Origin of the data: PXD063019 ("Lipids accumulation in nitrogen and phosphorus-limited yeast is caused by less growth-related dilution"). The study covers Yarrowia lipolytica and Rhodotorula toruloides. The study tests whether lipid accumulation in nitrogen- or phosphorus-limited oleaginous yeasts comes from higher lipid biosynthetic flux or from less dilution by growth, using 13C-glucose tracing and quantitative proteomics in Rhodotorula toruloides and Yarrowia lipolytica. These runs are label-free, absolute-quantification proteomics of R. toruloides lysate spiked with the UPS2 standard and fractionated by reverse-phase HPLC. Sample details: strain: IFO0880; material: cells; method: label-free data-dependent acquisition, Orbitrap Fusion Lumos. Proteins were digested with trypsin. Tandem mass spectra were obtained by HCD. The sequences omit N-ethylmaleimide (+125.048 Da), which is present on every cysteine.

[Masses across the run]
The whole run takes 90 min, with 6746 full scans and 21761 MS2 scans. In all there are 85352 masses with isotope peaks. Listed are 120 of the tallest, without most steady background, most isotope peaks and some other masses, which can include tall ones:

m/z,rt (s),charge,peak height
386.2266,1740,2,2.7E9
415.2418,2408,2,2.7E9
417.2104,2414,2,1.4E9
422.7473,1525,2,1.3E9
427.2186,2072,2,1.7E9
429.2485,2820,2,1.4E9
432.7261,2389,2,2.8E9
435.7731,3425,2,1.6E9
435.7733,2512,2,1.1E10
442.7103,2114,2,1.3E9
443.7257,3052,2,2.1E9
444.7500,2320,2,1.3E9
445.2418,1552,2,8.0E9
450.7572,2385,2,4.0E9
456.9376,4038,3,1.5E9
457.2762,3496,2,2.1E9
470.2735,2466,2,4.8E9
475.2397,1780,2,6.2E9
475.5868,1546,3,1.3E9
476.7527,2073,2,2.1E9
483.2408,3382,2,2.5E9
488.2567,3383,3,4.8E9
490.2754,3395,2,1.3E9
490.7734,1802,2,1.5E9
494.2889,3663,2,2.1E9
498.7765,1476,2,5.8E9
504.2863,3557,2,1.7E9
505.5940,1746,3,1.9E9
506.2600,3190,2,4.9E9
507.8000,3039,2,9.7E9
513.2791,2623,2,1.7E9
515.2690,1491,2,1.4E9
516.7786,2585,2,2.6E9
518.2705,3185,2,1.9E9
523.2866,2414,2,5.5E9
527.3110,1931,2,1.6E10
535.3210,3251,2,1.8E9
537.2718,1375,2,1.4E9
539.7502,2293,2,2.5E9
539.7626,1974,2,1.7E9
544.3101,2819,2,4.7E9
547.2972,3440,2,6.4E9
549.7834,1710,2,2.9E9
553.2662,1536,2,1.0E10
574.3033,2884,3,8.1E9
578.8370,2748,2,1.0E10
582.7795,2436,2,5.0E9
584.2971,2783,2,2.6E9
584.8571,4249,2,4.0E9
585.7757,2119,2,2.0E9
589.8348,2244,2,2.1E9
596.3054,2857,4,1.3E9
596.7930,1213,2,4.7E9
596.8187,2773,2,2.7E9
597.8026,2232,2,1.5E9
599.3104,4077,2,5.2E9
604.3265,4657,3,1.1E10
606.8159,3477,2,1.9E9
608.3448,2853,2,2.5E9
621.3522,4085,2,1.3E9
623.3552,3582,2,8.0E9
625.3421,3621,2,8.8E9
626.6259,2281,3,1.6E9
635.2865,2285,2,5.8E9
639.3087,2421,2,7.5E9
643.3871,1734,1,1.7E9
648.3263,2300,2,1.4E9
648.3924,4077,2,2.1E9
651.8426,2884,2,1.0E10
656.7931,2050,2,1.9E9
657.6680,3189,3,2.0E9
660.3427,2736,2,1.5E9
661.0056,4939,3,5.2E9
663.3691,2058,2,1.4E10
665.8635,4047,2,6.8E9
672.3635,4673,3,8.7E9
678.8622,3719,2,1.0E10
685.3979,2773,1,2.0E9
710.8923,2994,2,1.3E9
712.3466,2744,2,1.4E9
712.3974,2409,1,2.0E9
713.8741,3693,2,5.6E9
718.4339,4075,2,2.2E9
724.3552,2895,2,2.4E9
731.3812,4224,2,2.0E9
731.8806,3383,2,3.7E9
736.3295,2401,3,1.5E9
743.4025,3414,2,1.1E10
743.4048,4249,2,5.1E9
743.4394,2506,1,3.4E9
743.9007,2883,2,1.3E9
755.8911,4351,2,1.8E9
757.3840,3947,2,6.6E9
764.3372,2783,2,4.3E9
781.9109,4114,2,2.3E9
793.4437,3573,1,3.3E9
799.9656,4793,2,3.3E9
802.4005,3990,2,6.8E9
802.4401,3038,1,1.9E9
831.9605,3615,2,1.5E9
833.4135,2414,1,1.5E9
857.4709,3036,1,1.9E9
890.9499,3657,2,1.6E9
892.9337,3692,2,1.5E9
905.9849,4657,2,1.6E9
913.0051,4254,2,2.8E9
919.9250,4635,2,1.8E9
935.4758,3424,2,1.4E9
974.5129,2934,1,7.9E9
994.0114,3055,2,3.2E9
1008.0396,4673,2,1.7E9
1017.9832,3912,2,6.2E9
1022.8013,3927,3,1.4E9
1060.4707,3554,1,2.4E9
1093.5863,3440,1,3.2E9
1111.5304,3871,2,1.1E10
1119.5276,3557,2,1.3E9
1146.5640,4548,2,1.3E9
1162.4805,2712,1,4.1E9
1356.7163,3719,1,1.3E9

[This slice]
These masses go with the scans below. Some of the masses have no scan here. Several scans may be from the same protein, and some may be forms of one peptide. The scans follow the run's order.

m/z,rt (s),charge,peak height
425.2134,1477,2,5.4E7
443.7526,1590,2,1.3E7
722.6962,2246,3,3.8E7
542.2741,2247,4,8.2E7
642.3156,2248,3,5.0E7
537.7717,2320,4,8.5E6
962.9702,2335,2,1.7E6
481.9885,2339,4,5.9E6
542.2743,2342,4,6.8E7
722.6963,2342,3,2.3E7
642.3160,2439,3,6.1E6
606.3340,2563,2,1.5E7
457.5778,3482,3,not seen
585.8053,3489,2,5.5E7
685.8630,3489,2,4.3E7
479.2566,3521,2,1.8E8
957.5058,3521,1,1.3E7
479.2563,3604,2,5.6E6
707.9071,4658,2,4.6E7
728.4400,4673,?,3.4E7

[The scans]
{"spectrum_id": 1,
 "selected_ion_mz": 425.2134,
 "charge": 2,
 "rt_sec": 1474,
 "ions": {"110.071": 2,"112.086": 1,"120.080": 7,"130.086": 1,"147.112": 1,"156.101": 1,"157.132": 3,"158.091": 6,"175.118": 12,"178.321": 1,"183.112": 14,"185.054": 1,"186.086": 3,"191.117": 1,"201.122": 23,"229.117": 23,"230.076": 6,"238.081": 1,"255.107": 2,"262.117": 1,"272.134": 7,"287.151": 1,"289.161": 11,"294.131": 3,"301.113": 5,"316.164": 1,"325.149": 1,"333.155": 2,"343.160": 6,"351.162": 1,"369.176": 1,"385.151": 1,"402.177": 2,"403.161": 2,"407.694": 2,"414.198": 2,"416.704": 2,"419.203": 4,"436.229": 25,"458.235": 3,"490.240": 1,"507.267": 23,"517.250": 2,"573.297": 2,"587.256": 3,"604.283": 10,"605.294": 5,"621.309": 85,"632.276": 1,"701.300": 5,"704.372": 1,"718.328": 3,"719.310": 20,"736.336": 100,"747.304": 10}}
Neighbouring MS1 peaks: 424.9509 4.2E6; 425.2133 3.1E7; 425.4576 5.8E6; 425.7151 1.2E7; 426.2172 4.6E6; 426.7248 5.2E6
Matches:
1. IDNAFNR - 0.99
Source protein: BY PROTMAP: gi|472587189|gb|EMS24688.1| plasma membrane SNARE protein [Rhodosporidium toruloides NP11] gi|647394624|emb|CDR35856.1| RHTO0S01e08702g1_1 [Rhodosporidium toruloides] (FGENESH: predicted gene_2.488, A0A0K3C999)
Peak identities:
112.086	imm(R-NH3)
120.080	imm(F)
158.091	y1-NH3
175.118	y1
186.086	internal NA
201.122	a2
229.117	b2
230.076	internal DN
262.117	internal FN
272.134	y2-NH3
289.161	y2
301.113	internal DNA
325.149	b3-H2O
333.155	internal NAF
343.160	b3
414.198	b4
416.704	p-NH3²⁺
419.203	y3-NH3
436.229	y3
490.240	y4-NH3
507.267	y4
604.283	y5-NH3
621.309	y5
718.328	y6-H2O
719.310	y6-NH3
736.336	y6

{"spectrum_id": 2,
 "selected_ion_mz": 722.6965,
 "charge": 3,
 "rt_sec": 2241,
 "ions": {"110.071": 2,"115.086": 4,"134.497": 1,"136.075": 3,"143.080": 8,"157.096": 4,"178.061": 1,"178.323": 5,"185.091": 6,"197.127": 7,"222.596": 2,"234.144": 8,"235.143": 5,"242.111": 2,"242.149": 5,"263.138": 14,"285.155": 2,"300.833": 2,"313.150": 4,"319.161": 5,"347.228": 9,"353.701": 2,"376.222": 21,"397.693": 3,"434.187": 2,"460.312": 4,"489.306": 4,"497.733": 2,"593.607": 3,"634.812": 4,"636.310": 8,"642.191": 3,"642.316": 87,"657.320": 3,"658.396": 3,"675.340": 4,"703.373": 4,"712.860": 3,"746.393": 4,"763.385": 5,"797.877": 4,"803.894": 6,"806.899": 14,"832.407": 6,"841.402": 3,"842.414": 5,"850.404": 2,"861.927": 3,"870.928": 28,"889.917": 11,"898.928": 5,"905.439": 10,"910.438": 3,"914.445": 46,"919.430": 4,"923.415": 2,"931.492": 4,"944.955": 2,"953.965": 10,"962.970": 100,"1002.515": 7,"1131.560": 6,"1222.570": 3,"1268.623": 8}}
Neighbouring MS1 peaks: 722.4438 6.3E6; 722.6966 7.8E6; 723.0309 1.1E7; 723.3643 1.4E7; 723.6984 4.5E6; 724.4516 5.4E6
Matches:
1. AAVPSGASTGVHEAVELRDGDK - 0.99
Source protein: phosphopyruvate hydratase (AAT19DRAFT_9037, A0A2T0AIZ8)
Peak identities:
110.071	imm(H)
115.086	a2
143.080	b2
157.096	internal GV
185.091	internal PS
197.127	internal VP
242.111	internal PSG
242.149	b3
313.150	internal PSGA
319.161	y3
434.187	y4
634.812	y11²⁺
642.316	y19³⁺
675.340	y12-H2O²⁺
703.373	y6
712.860	y13²⁺
763.385	y14²⁺
806.899	y15²⁺
832.407	y7
842.414	y16²⁺
861.927	y17-H2O²⁺
870.928	y17²⁺
905.439	y18-H2O²⁺
914.445	y18²⁺
931.492	y8
953.965	y19-H2O²⁺
962.970	y19²⁺
1002.515	y9
1131.560	y10
1268.623	y11

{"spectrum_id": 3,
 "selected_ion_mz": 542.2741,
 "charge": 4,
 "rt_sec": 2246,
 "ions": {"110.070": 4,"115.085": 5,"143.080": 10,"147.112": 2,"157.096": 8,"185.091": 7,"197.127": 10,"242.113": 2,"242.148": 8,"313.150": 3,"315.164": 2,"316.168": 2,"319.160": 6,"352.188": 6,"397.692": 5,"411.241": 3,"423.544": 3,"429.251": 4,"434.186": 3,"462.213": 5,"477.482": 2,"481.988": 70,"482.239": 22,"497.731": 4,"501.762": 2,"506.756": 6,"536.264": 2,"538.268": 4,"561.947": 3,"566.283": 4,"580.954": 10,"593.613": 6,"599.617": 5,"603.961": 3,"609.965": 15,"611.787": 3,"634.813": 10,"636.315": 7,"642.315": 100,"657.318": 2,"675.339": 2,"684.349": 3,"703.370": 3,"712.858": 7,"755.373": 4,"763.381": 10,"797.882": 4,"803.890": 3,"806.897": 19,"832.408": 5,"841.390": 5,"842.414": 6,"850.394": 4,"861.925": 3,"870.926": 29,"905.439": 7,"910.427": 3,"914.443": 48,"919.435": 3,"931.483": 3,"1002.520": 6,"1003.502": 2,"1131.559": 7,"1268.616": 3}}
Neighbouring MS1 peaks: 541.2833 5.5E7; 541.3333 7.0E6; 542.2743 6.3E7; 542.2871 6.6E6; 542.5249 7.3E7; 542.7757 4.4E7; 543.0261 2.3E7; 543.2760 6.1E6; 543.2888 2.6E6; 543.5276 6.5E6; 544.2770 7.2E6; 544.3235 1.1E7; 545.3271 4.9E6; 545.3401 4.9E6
Same neutral mass as scan 2, in a different charge state and at about the same time. The peaks in common include scan 2's y11²⁺, y13²⁺, y14²⁺, y15²⁺, y16²⁺, y17²⁺, y18²⁺ and y19³⁺.
Matches:
1. AAVPSGASTGVHEAVELRDGDK - 0.99
Source protein: phosphopyruvate hydratase (AAT19DRAFT_9037, A0A2T0AIZ8)
Peak identities:
110.070	imm(H)
115.085	a2
143.080	b2
147.112	y1
157.096	internal GV
185.091	internal PS
197.127	internal VP
242.113	internal PSG
242.148	b3
313.150	internal PSGA
319.160	y3
352.188	y6²⁺
423.544	y11³⁺
434.186	y4
481.988	y19⁴⁺
482.239	y19⁴⁺ M+1
501.762	y9²⁺
506.756	y20⁴⁺
538.268	y15³⁺
561.947	y16³⁺
566.283	y10²⁺
580.954	y17³⁺
609.965	y18³⁺
634.813	y11²⁺
642.315	y19³⁺
675.339	y20³⁺
684.349	y12²⁺
703.370	y6
712.858	y13²⁺
763.381	y14²⁺
797.882	y15-H2O²⁺
806.897	y15²⁺
832.408	y7
842.414	y16²⁺
861.925	y17-H2O²⁺
870.926	y17²⁺
905.439	y18-H2O²⁺
914.443	y18²⁺
931.483	y8
1002.520	y9
1003.502	y20-H2O²⁺
1131.559	y10
1268.616	y11

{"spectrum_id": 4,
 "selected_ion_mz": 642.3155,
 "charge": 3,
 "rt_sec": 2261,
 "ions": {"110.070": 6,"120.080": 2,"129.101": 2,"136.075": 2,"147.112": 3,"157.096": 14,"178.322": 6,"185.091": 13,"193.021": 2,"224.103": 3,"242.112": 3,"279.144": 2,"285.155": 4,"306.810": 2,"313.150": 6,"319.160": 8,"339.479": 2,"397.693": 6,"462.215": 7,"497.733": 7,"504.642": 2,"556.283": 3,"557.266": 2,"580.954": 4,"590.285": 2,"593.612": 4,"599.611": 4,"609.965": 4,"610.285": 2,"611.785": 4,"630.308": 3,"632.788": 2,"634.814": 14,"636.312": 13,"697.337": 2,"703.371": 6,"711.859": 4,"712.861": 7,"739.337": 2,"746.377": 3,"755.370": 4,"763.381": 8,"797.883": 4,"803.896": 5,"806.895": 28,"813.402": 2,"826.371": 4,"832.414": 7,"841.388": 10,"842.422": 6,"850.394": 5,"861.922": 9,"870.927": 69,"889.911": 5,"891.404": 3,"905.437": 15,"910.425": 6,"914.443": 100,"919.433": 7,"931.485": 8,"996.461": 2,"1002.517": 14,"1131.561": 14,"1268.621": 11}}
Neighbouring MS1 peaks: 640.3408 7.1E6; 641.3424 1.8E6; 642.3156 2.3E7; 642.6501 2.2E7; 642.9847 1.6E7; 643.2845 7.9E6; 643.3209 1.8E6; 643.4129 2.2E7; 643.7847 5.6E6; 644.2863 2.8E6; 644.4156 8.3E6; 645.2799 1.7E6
Relative to scan 3, this peptide measures about 241.14 Da lighter. The two peak together, so the shorter may have broken off the longer in the ion source. The peaks in common include scan 3's y13²⁺, y14²⁺, y15²⁺, y16²⁺, y17²⁺, y17³⁺, y18²⁺ and y18³⁺.
Matches:
1. PSGASTGVHEAVELRDGDK - 0.99
Source protein: phosphopyruvate hydratase (AAT19DRAFT_9037, A0A2T0AIZ8)
Peak identities:
110.070	imm(H)
129.101	y1-H2O
147.112	y1
157.096	a2
185.091	b2
224.103	b3-H2O
242.112	b3
285.155	a4
313.150	b4
319.160	y3
397.693	b9²⁺
462.215	b10²⁺
497.733	b11²⁺
580.954	y17³⁺
590.285	y5
609.965	y18³⁺
611.785	b13²⁺
634.814	y11²⁺
636.312	p-H2O³⁺
703.371	y6
712.861	y13²⁺
746.377	b15²⁺
763.381	y14²⁺
797.883	y15-H2O²⁺
803.896	b16²⁺
806.895	y15²⁺
832.414	y7
842.422	y16²⁺
861.922	y17-H2O²⁺
870.927	y17²⁺
889.911	b18²⁺
905.437	y18-H2O²⁺
914.443	y18²⁺
931.485	y8
1002.517	y9
1131.561	y10
1268.621	y11

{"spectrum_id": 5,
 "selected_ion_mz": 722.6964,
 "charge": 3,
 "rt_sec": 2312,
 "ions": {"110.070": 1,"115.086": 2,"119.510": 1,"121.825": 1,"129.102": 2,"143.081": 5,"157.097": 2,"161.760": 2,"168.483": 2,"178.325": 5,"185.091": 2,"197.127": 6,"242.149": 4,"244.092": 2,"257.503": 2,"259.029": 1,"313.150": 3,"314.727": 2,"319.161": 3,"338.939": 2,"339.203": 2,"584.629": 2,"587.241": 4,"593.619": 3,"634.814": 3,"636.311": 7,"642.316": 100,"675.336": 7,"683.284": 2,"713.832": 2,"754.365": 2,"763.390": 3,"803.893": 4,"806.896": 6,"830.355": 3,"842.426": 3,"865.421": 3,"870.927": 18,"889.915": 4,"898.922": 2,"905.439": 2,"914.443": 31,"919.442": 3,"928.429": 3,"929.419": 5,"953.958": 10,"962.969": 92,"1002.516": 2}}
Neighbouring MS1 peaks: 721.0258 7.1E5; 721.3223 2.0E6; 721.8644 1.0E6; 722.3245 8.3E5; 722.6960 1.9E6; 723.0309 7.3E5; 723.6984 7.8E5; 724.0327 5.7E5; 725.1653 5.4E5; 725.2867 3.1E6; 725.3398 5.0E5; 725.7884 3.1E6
The same neutral mass as scan 3, at another charge. Recurring here: scan 3's y9, y11²⁺, y14²⁺, y15²⁺, y16²⁺, y17²⁺, y18²⁺ and y19³⁺.
Matches:
1. AAVPSGASTGVHEAVELRDGDK - 0.90
Source protein: phosphopyruvate hydratase (AAT19DRAFT_9037, A0A2T0AIZ8)
Peak identities:
110.070	imm(H)
115.086	a2
129.102	y1-H2O
143.081	b2
157.097	internal GV
185.091	internal PS
197.127	internal VP
242.149	b3
313.150	internal PSGA
319.161	y3
339.203	b4
634.814	y11²⁺
642.316	y19³⁺
675.336	y12-H2O²⁺
754.365	y14-H2O²⁺
763.390	y14²⁺
806.896	y15²⁺
842.426	y16²⁺
870.927	y17²⁺
905.439	y18-H2O²⁺
914.443	y18²⁺
953.958	y19-H2O²⁺
962.969	y19²⁺
1002.516	y9

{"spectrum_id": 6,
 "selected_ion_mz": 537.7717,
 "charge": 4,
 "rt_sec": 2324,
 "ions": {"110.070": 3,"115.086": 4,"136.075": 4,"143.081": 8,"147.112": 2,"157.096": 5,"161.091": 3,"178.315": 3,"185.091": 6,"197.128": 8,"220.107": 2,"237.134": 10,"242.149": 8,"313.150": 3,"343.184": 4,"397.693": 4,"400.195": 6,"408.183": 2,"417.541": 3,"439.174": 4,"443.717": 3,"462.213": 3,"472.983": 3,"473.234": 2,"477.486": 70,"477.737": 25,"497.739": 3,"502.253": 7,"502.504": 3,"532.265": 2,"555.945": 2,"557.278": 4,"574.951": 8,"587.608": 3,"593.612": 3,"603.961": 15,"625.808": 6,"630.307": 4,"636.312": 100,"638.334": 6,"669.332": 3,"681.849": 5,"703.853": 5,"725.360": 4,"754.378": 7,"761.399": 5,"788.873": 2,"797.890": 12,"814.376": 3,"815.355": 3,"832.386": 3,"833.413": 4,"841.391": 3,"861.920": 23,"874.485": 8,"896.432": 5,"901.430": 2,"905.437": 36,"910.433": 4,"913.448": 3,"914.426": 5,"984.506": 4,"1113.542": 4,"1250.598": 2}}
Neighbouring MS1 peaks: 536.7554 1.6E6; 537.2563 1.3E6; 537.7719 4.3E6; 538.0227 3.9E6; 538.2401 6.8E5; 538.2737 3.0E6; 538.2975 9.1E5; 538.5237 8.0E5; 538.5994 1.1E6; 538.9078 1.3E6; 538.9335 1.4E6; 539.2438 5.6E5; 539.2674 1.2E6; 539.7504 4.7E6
Matches:
1. AAVPSGASTGVHEAVELRD[-18.0106]GDK - 0.40
2. AAVPSGASTGVHEAVELRDGD[-18.0106]K - 0.40
3. something else - 0.20
These differ only in where the modification sits.
Source protein: phosphopyruvate hydratase (AAT19DRAFT_9037, A0A2T0AIZ8), if the peptide is right
Peak identities (top candidate):
110.070	imm(H)
115.086	a2
143.081	b2
147.112	y1
157.096	internal GV
185.091	internal PS
197.128	internal VP
237.134	internal VH
242.149	b3
313.150	internal PSGA
343.184	y6²⁺
417.541	y11³⁺
477.486	y19⁴⁺
477.737	y19⁴⁺ M+1
502.253	y20⁴⁺
502.504	y20⁴⁺ M+1
532.265	y15³⁺
555.945	y16³⁺
557.278	y10²⁺
574.951	y17³⁺
603.961	y18³⁺
625.808	y11²⁺
636.312	y19³⁺
669.332	y20³⁺
703.853	y13²⁺
754.378	y14²⁺
797.890	y15²⁺
833.413	y16²⁺
861.920	y17²⁺
905.437	y18²⁺
984.506	y9
1113.542	y10
1250.598	y11

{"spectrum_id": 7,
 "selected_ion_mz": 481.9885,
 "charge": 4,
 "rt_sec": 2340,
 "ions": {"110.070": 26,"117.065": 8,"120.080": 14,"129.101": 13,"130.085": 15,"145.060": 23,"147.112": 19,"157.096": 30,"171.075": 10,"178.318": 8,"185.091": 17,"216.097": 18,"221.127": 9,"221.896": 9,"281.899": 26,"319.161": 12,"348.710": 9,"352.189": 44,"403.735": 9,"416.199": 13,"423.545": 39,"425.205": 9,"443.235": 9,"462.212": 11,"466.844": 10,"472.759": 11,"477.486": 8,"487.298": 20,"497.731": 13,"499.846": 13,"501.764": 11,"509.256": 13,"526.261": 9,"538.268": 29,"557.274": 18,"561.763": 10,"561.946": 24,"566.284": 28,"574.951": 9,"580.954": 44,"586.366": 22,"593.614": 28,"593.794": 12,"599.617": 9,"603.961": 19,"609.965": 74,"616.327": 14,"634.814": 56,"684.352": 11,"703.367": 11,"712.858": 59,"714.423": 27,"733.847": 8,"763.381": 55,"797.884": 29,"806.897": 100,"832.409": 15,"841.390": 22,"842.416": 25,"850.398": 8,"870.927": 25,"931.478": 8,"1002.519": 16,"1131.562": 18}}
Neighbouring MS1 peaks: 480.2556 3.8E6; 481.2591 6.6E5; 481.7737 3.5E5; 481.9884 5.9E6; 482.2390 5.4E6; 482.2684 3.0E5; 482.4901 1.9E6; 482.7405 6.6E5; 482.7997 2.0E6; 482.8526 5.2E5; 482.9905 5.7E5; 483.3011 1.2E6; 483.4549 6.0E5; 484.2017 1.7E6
Same neutral mass as scan 4, at another charge. Shared peaks include that scan's y11²⁺, y13²⁺, y14²⁺, y15²⁺, y16²⁺, y17²⁺, y17³⁺ and y18³⁺.
Matches:
1. PSGASTGVHEAVELRDGDK - 0.99
Source protein: phosphopyruvate hydratase (AAT19DRAFT_9037, A0A2T0AIZ8)
Peak identities:
110.070	imm(H)
117.065	internal SG-CO
129.101	y1-H2O
130.085	y1-NH3
145.060	internal SG
147.112	y1
157.096	a2
185.091	b2
216.097	internal SGA
319.161	y3
352.189	y6²⁺
423.545	y11³⁺
462.212	b10²⁺
477.486	p-H2O⁴⁺
497.731	b11²⁺
501.764	y9²⁺
509.256	y14³⁺
538.268	y15³⁺
557.274	y10-H2O²⁺
561.946	y16³⁺
566.284	y10²⁺
580.954	y17³⁺
593.614	b18³⁺
609.965	y18³⁺
634.814	y11²⁺
684.352	y12²⁺
703.367	y6
712.858	y13²⁺
763.381	y14²⁺
806.897	y15²⁺
832.409	y7
842.416	y16²⁺
870.927	y17²⁺
931.478	y8
1002.519	y9
1131.562	y10

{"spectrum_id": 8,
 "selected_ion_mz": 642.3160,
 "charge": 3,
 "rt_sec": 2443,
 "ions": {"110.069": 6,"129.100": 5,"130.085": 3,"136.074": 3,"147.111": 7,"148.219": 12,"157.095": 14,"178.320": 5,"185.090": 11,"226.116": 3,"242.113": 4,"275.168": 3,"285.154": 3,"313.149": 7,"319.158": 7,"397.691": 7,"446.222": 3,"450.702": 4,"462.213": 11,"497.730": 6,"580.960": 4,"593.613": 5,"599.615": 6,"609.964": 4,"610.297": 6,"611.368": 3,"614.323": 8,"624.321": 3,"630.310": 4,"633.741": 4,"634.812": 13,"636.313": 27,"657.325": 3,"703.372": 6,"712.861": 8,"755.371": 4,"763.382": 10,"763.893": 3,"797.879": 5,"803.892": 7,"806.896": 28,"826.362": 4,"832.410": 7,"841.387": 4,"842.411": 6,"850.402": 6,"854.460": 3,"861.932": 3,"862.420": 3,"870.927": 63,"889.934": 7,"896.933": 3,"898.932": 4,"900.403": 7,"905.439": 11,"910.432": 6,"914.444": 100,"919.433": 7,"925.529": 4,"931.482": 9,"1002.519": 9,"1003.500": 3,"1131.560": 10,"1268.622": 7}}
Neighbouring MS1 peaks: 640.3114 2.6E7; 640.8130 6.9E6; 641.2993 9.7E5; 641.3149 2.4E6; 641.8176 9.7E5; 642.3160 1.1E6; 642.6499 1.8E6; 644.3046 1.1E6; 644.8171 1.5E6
Same neutral mass as scan 7, in a different charge state, but 2 min later. Recurring here: scan 7's y10, y11²⁺, y13²⁺, y14²⁺, y15²⁺, y16²⁺, y17²⁺ and y18³⁺.
Matches:
1. PSGASTGVHEAVELRDGDK - 0.99
Source protein: phosphopyruvate hydratase (AAT19DRAFT_9037, A0A2T0AIZ8)
Peak identities:
110.069	imm(H)
129.100	y1-H2O
130.085	y1-NH3
147.111	y1
157.095	a2
185.090	b2
242.113	b3
285.154	a4
313.149	b4
319.158	y3
397.691	b9²⁺
462.213	b10²⁺
497.730	b11²⁺
609.964	y18³⁺
610.297	y18³⁺ M+1
634.812	y11²⁺
636.313	p-H2O³⁺
657.325	b8
703.372	y6
712.861	y13²⁺
763.382	y14²⁺
803.892	b16²⁺
806.896	y15²⁺
832.410	y7
842.411	y16²⁺
861.932	y17-H2O²⁺
862.420	y17-NH3²⁺
870.927	y17²⁺
905.439	y18-H2O²⁺
914.444	y18²⁺
931.482	y8
1002.519	y9
1131.560	y10
1268.622	y11

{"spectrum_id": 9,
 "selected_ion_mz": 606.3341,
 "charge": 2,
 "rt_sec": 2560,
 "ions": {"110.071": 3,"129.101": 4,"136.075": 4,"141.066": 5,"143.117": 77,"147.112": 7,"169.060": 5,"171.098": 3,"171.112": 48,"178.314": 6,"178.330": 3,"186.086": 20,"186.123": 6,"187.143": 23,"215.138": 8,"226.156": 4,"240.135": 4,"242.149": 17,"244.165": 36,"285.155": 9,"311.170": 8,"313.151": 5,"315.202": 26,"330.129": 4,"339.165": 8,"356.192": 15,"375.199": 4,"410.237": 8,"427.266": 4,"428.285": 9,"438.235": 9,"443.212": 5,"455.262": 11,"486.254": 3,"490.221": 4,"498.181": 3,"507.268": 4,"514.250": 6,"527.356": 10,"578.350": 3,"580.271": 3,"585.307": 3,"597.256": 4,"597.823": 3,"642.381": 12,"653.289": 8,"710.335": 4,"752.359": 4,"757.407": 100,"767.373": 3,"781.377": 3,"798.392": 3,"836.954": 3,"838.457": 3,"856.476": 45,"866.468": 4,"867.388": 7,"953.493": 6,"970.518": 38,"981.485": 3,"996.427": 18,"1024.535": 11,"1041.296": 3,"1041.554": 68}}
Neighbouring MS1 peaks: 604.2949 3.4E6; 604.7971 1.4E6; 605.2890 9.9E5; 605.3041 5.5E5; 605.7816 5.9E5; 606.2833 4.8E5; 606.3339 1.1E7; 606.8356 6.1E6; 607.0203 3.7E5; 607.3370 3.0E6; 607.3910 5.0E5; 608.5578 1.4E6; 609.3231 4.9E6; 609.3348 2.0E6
Matches:
1. AVANVN[+0.9840]DVIAPK - 0.99
Source protein: phosphopyruvate hydratase (AAT19DRAFT_9037, A0A2T0AIZ8)
Peak identities:
129.101	y1-H2O
143.117	a2
147.112	y1
171.112	b2
186.086	internal AN
226.156	y2-H2O
242.149	b3
244.165	y2
285.155	internal VAN
315.202	y3
330.129	internal VN[+0.9840]D
339.165	b4-NH3
356.192	b4
427.266	a5
428.285	y4
438.235	b5-NH3
443.212	internal N[+0.9840]DVI
455.262	b5
527.356	y5
597.823	p-NH3²⁺
642.381	y6
757.407	y7
838.457	y8-H2O
856.476	y8
953.493	y9-NH3
970.518	y9
1024.535	y10-NH3
1041.554	y10

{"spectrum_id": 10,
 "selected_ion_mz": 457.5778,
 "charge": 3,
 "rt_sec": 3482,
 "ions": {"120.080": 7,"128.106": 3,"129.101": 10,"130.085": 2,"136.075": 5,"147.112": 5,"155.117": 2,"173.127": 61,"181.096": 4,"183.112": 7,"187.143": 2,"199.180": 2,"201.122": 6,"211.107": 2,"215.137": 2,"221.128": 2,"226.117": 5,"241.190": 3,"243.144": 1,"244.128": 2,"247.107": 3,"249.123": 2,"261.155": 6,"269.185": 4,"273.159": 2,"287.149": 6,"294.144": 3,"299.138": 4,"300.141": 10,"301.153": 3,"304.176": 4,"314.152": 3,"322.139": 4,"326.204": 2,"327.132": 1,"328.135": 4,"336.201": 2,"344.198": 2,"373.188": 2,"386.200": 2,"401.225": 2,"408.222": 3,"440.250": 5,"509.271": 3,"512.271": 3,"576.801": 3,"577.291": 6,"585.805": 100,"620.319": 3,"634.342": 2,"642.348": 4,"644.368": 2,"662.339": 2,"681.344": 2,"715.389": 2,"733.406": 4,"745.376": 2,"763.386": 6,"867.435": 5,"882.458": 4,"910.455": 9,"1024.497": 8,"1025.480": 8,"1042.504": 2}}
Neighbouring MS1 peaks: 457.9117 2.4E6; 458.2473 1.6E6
Matches:
1. SIFRPNFTFNK - 0.99
Source protein: BY PROTMAP: gi|472587189|gb|EMS24688.1| plasma membrane SNARE protein [Rhodosporidium toruloides NP11] gi|647394624|emb|CDR35856.1| RHTO0S01e08702g1_1 [Rhodosporidium toruloides] (FGENESH: predicted gene_2.488, A0A0K3C999)
Peak identities:
120.080	imm(F)
129.101	y1-H2O
130.085	y1-NH3
147.112	y1
173.127	a2
183.112	b2-H2O
201.122	b2
221.128	internal FT-CO
243.144	y2-H2O
244.128	y2-NH3
249.123	internal FT
261.155	y2
304.176	internal FR
401.225	internal FRP
408.222	y3
509.271	y4
512.271	y8²⁺
576.801	y9-H2O²⁺
577.291	y9-NH3²⁺
585.805	y9²⁺
642.348	y10²⁺
715.389	b6
867.435	y7

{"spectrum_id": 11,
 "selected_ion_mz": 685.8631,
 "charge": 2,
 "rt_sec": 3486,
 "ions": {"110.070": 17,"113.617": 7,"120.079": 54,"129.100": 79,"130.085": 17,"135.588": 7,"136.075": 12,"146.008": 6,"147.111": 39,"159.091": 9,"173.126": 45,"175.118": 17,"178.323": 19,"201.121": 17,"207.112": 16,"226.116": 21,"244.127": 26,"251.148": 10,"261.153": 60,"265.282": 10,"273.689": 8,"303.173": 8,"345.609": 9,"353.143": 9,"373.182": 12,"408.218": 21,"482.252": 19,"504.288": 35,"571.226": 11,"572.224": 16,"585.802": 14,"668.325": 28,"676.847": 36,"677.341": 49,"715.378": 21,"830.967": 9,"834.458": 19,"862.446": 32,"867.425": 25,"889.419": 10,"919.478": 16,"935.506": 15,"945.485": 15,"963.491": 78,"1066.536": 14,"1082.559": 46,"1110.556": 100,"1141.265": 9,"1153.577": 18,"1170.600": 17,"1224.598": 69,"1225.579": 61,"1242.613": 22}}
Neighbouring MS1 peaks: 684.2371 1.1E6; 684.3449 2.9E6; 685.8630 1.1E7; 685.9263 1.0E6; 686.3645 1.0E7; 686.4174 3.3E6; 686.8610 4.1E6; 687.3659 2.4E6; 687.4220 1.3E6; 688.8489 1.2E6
Same neutral mass as scan 10, in a different charge state and at about the same time. Shared peaks include scan 10's b2, b6, y1, y2, y3, y7 and y9²⁺.
Matches:
1. SIFRPNFTFNK - 0.99
Source protein: BY PROTMAP: gi|472587189|gb|EMS24688.1| plasma membrane SNARE protein [Rhodosporidium toruloides NP11] gi|647394624|emb|CDR35856.1| RHTO0S01e08702g1_1 [Rhodosporidium toruloides] (FGENESH: predicted gene_2.488, A0A0K3C999)
Peak identities:
120.079	imm(F)
129.100	y1-H2O
130.085	y1-NH3
147.111	y1
173.126	a2
201.121	b2
244.127	y2-NH3
261.153	y2
408.218	y3
482.252	b8²⁺
504.288	b4
585.802	y9²⁺
676.847	p-H2O²⁺
677.341	p-NH3²⁺
715.378	b6
862.446	b7
867.425	y7
945.485	b8-H2O
963.491	b8
1082.559	a9
1110.556	b9
1153.577	y9-NH3
1170.600	y9
1224.598	b10

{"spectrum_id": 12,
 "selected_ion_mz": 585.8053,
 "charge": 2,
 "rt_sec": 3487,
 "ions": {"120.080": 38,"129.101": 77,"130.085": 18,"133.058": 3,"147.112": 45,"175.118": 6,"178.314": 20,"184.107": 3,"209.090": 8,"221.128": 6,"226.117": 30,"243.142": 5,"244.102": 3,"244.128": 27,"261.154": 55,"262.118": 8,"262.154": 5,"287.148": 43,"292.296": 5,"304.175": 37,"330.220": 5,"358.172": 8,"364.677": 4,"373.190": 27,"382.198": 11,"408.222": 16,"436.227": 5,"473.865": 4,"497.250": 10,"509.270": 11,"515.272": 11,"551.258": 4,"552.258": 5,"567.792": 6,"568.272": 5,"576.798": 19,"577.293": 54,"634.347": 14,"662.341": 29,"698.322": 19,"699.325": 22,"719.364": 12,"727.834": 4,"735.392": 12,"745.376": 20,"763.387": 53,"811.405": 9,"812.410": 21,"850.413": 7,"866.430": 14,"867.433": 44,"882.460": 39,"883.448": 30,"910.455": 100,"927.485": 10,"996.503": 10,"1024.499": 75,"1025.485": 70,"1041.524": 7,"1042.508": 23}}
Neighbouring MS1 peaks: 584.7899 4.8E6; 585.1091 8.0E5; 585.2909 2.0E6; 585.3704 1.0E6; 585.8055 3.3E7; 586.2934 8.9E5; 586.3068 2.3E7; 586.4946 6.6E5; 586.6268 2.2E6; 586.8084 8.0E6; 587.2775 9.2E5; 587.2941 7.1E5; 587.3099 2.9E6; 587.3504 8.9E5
Compared with scan 10, the neutral mass is about 200.12 Da lighter. The peaks in common include that scan's y1, y2, y3, y4 and y7. Shifted by that mass: that scan's b6 to 515.272 (b4 here).
Matches:
1. FRPNFTFNK - 0.99
Source protein: BY PROTMAP: gi|472587189|gb|EMS24688.1| plasma membrane SNARE protein [Rhodosporidium toruloides NP11] gi|647394624|emb|CDR35856.1| RHTO0S01e08702g1_1 [Rhodosporidium toruloides] (FGENESH: predicted gene_2.488, A0A0K3C999)
Peak identities:
120.080	imm(F)
129.101	y1-H2O
130.085	y1-NH3
147.112	y1
244.128	y2-NH3
261.154	y2
262.118	internal NF
287.148	b2-NH3
304.175	b2
373.190	b6-H2O²⁺
382.198	b6²⁺
408.222	y3
509.270	y4
515.272	b4
576.798	p-H2O²⁺
577.293	p-NH3²⁺
634.347	a5
662.341	b5
735.392	a6
745.376	b6-H2O
763.387	b6
850.413	y7-NH3
867.433	y7
882.460	a7
910.455	b7
996.503	a8
1024.499	b8

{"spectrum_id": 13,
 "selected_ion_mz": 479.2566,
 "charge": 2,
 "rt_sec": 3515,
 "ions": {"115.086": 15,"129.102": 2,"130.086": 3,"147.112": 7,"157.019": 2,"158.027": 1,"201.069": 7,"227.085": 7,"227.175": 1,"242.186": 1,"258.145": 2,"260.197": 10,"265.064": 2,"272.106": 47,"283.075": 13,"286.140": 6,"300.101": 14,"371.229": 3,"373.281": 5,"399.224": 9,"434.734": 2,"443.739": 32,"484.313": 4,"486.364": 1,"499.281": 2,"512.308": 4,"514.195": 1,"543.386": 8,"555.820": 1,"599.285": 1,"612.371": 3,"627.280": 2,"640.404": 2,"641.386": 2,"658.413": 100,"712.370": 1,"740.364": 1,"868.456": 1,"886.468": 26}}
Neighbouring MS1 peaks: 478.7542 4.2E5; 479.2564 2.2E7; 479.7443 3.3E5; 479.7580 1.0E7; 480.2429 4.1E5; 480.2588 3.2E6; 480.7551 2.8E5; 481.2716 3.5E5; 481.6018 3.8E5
Matches:
1. ACN[+0.9840]GLLLK - 0.99
Source protein: phosphopyruvate hydratase (AAT19DRAFT_9037, A0A2T0AIZ8)
Peak identities:
129.102	y1-H2O
130.086	y1-NH3
147.112	y1
227.175	internal LL
242.186	y2-H2O
260.197	y2
272.106	a2
286.140	internal N[+0.9840]GL
300.101	b2
373.281	y3
399.224	internal N[+0.9840]GLL
443.739	y7²⁺
486.364	y4
514.195	internal CN[+0.9840]GL
543.386	y5
641.386	y6-NH3
658.413	y6
886.468	y7

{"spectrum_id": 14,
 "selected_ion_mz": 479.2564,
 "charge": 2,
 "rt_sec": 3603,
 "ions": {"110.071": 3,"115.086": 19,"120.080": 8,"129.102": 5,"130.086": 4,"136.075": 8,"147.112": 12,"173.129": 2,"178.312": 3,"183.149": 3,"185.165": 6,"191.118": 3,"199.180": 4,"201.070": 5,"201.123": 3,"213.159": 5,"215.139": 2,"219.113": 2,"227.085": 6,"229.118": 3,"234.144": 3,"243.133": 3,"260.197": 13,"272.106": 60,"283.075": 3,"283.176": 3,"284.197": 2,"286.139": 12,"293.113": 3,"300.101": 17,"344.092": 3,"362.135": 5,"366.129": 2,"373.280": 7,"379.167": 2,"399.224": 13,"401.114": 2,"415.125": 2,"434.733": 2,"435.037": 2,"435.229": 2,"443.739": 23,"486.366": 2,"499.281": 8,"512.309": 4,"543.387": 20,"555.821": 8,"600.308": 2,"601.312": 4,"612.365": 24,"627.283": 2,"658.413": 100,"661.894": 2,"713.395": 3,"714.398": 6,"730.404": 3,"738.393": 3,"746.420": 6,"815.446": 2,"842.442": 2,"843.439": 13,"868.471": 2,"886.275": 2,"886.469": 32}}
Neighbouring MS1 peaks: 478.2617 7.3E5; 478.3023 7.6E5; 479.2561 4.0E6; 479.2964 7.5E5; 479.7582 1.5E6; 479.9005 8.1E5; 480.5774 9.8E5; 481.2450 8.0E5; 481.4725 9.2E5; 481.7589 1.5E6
Same precursor as scan 13. Recurring here: that scan's y1, y2, y3, y4, y5, y6, y7 and y7²⁺.
Matches:
1. ACN[+0.9840]GLLLK - 0.99
Source protein: phosphopyruvate hydratase (AAT19DRAFT_9037, A0A2T0AIZ8)
Peak identities:
129.102	y1-H2O
130.086	y1-NH3
147.112	y1
260.197	y2
272.106	a2
284.197	internal GLL
286.139	internal N[+0.9840]GL
300.101	b2
344.092	internal CN[+0.9840]
373.280	y3
399.224	internal N[+0.9840]GLL
401.114	internal CN[+0.9840]G
415.125	b3
435.229	y7-NH3²⁺
443.739	y7²⁺
486.366	y4
543.387	y5
658.413	y6
886.469	y7

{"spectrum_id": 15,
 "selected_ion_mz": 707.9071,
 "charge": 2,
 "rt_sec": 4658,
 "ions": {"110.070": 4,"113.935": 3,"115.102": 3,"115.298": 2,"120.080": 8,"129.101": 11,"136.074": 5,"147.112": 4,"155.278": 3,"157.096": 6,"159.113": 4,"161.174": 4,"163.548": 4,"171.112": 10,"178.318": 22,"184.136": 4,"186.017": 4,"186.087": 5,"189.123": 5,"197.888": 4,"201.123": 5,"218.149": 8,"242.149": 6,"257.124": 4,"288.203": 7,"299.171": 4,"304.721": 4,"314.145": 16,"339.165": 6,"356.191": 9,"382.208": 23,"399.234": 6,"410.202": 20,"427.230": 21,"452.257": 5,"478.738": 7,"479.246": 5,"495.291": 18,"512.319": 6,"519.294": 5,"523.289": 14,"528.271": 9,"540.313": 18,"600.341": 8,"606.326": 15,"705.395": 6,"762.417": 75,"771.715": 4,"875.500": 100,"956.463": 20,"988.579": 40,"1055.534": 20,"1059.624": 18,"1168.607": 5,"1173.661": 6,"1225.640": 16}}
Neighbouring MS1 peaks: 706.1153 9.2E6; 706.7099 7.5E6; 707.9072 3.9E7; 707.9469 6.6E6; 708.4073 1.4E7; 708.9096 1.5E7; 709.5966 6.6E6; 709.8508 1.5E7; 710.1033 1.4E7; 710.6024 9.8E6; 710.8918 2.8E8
Matches:
1. LGANAILGVSMAVAK - 0.99
Source protein: phosphopyruvate hydratase (AAT19DRAFT_9037, A0A2T0AIZ8)
Peak identities:
129.101	y1-H2O
147.112	y1
157.096	internal GV
171.112	b2
186.087	internal AN
201.123	y2-NH3
218.149	y2
242.149	b3
257.124	internal ANA
299.171	internal NAI
314.145	internal GANA
339.165	b4-NH3
356.191	b4
399.234	a5
410.202	b5-NH3
427.230	b5
512.319	a6
519.294	y5
523.289	b6-NH3
540.313	b6
606.326	y6
705.395	y7
762.417	y8
875.500	y9
988.579	y10
1059.624	y11
1173.661	y12

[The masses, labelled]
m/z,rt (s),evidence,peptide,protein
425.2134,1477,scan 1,IDNAFNR,BY PROTMAP: gi|472587189|gb|EMS24688.1| plasma membrane SNARE protein [Rhodosporidium toruloides NP11] gi|647394624|emb|CDR35856.1| RHTO0S01e08702g1_1 [Rhodosporidium toruloides] (A0A0K3C999)
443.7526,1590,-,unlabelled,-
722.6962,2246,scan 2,AAVPSGASTGVHEAVELRDGDK,phosphopyruvate hydratase (A0A2T0AIZ8)
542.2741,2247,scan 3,AAVPSGASTGVHEAVELRDGDK,phosphopyruvate hydratase (A0A2T0AIZ8)
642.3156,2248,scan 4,PSGASTGVHEAVELRDGDK,phosphopyruvate hydratase (A0A2T0AIZ8)
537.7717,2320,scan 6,AAVPSGASTGVHEAVELRD[-18.0106]GDK (only a guess),"phosphopyruvate hydratase (A0A2T0AIZ8), if the peptide is right"
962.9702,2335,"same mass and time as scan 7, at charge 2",PSGASTGVHEAVELRDGDK,phosphopyruvate hydratase (A0A2T0AIZ8)
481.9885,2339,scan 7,PSGASTGVHEAVELRDGDK,phosphopyruvate hydratase (A0A2T0AIZ8)
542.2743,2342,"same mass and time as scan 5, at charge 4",AAVPSGASTGVHEAVELRDGDK,phosphopyruvate hydratase (A0A2T0AIZ8)
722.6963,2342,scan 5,AAVPSGASTGVHEAVELRDGDK,phosphopyruvate hydratase (A0A2T0AIZ8)
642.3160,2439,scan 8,PSGASTGVHEAVELRDGDK,phosphopyruvate hydratase (A0A2T0AIZ8)
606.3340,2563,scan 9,AVANVN[+0.9840]DVIAPK,phosphopyruvate hydratase (A0A2T0AIZ8)
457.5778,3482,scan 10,SIFRPNFTFNK,BY PROTMAP: gi|472587189|gb|EMS24688.1| plasma membrane SNARE protein [Rhodosporidium toruloides NP11] gi|647394624|emb|CDR35856.1| RHTO0S01e08702g1_1 [Rhodosporidium toruloides] (A0A0K3C999)
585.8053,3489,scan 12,FRPNFTFNK,BY PROTMAP: gi|472587189|gb|EMS24688.1| plasma membrane SNARE protein [Rhodosporidium toruloides NP11] gi|647394624|emb|CDR35856.1| RHTO0S01e08702g1_1 [Rhodosporidium toruloides] (A0A0K3C999)
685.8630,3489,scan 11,SIFRPNFTFNK,BY PROTMAP: gi|472587189|gb|EMS24688.1| plasma membrane SNARE protein [Rhodosporidium toruloides NP11] gi|647394624|emb|CDR35856.1| RHTO0S01e08702g1_1 [Rhodosporidium toruloides] (A0A0K3C999)
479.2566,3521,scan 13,ACN[+0.9840]GLLLK,phosphopyruvate hydratase (A0A2T0AIZ8)
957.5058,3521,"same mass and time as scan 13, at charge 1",ACN[+0.9840]GLLLK,phosphopyruvate hydratase (A0A2T0AIZ8)
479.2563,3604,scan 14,ACN[+0.9840]GLLLK,phosphopyruvate hydratase (A0A2T0AIZ8)
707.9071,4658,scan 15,LGANAILGVSMAVAK,phosphopyruvate hydratase (A0A2T0AIZ8)
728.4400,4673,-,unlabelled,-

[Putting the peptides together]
- Scans 1, 10, 11 and 12: 3 peptides of BY PROTMAP: gi|472587189|gb|EMS24688.1| plasma membrane SNARE protein [Rhodosporidium toruloides NP11] gi|647394624|emb|CDR35856.1| RHTO0S01e08702g1_1 [Rhodosporidium toruloides] (FGENESH: predicted gene_2.488, A0A0K3C999). These scans cover residues 239-249 and 285-291 of its 388 residues.
- Scans 2, 3, 4, 5, 7, 8, 9, 13, 14 and 15: 5 peptides of phosphopyruvate hydratase (AAT19DRAFT_9037, A0A2T0AIZ8). These scans cover residues 60-81, 92-103, 133-147 and 365-372 of its 473 residues. Scan 6 may belong here too.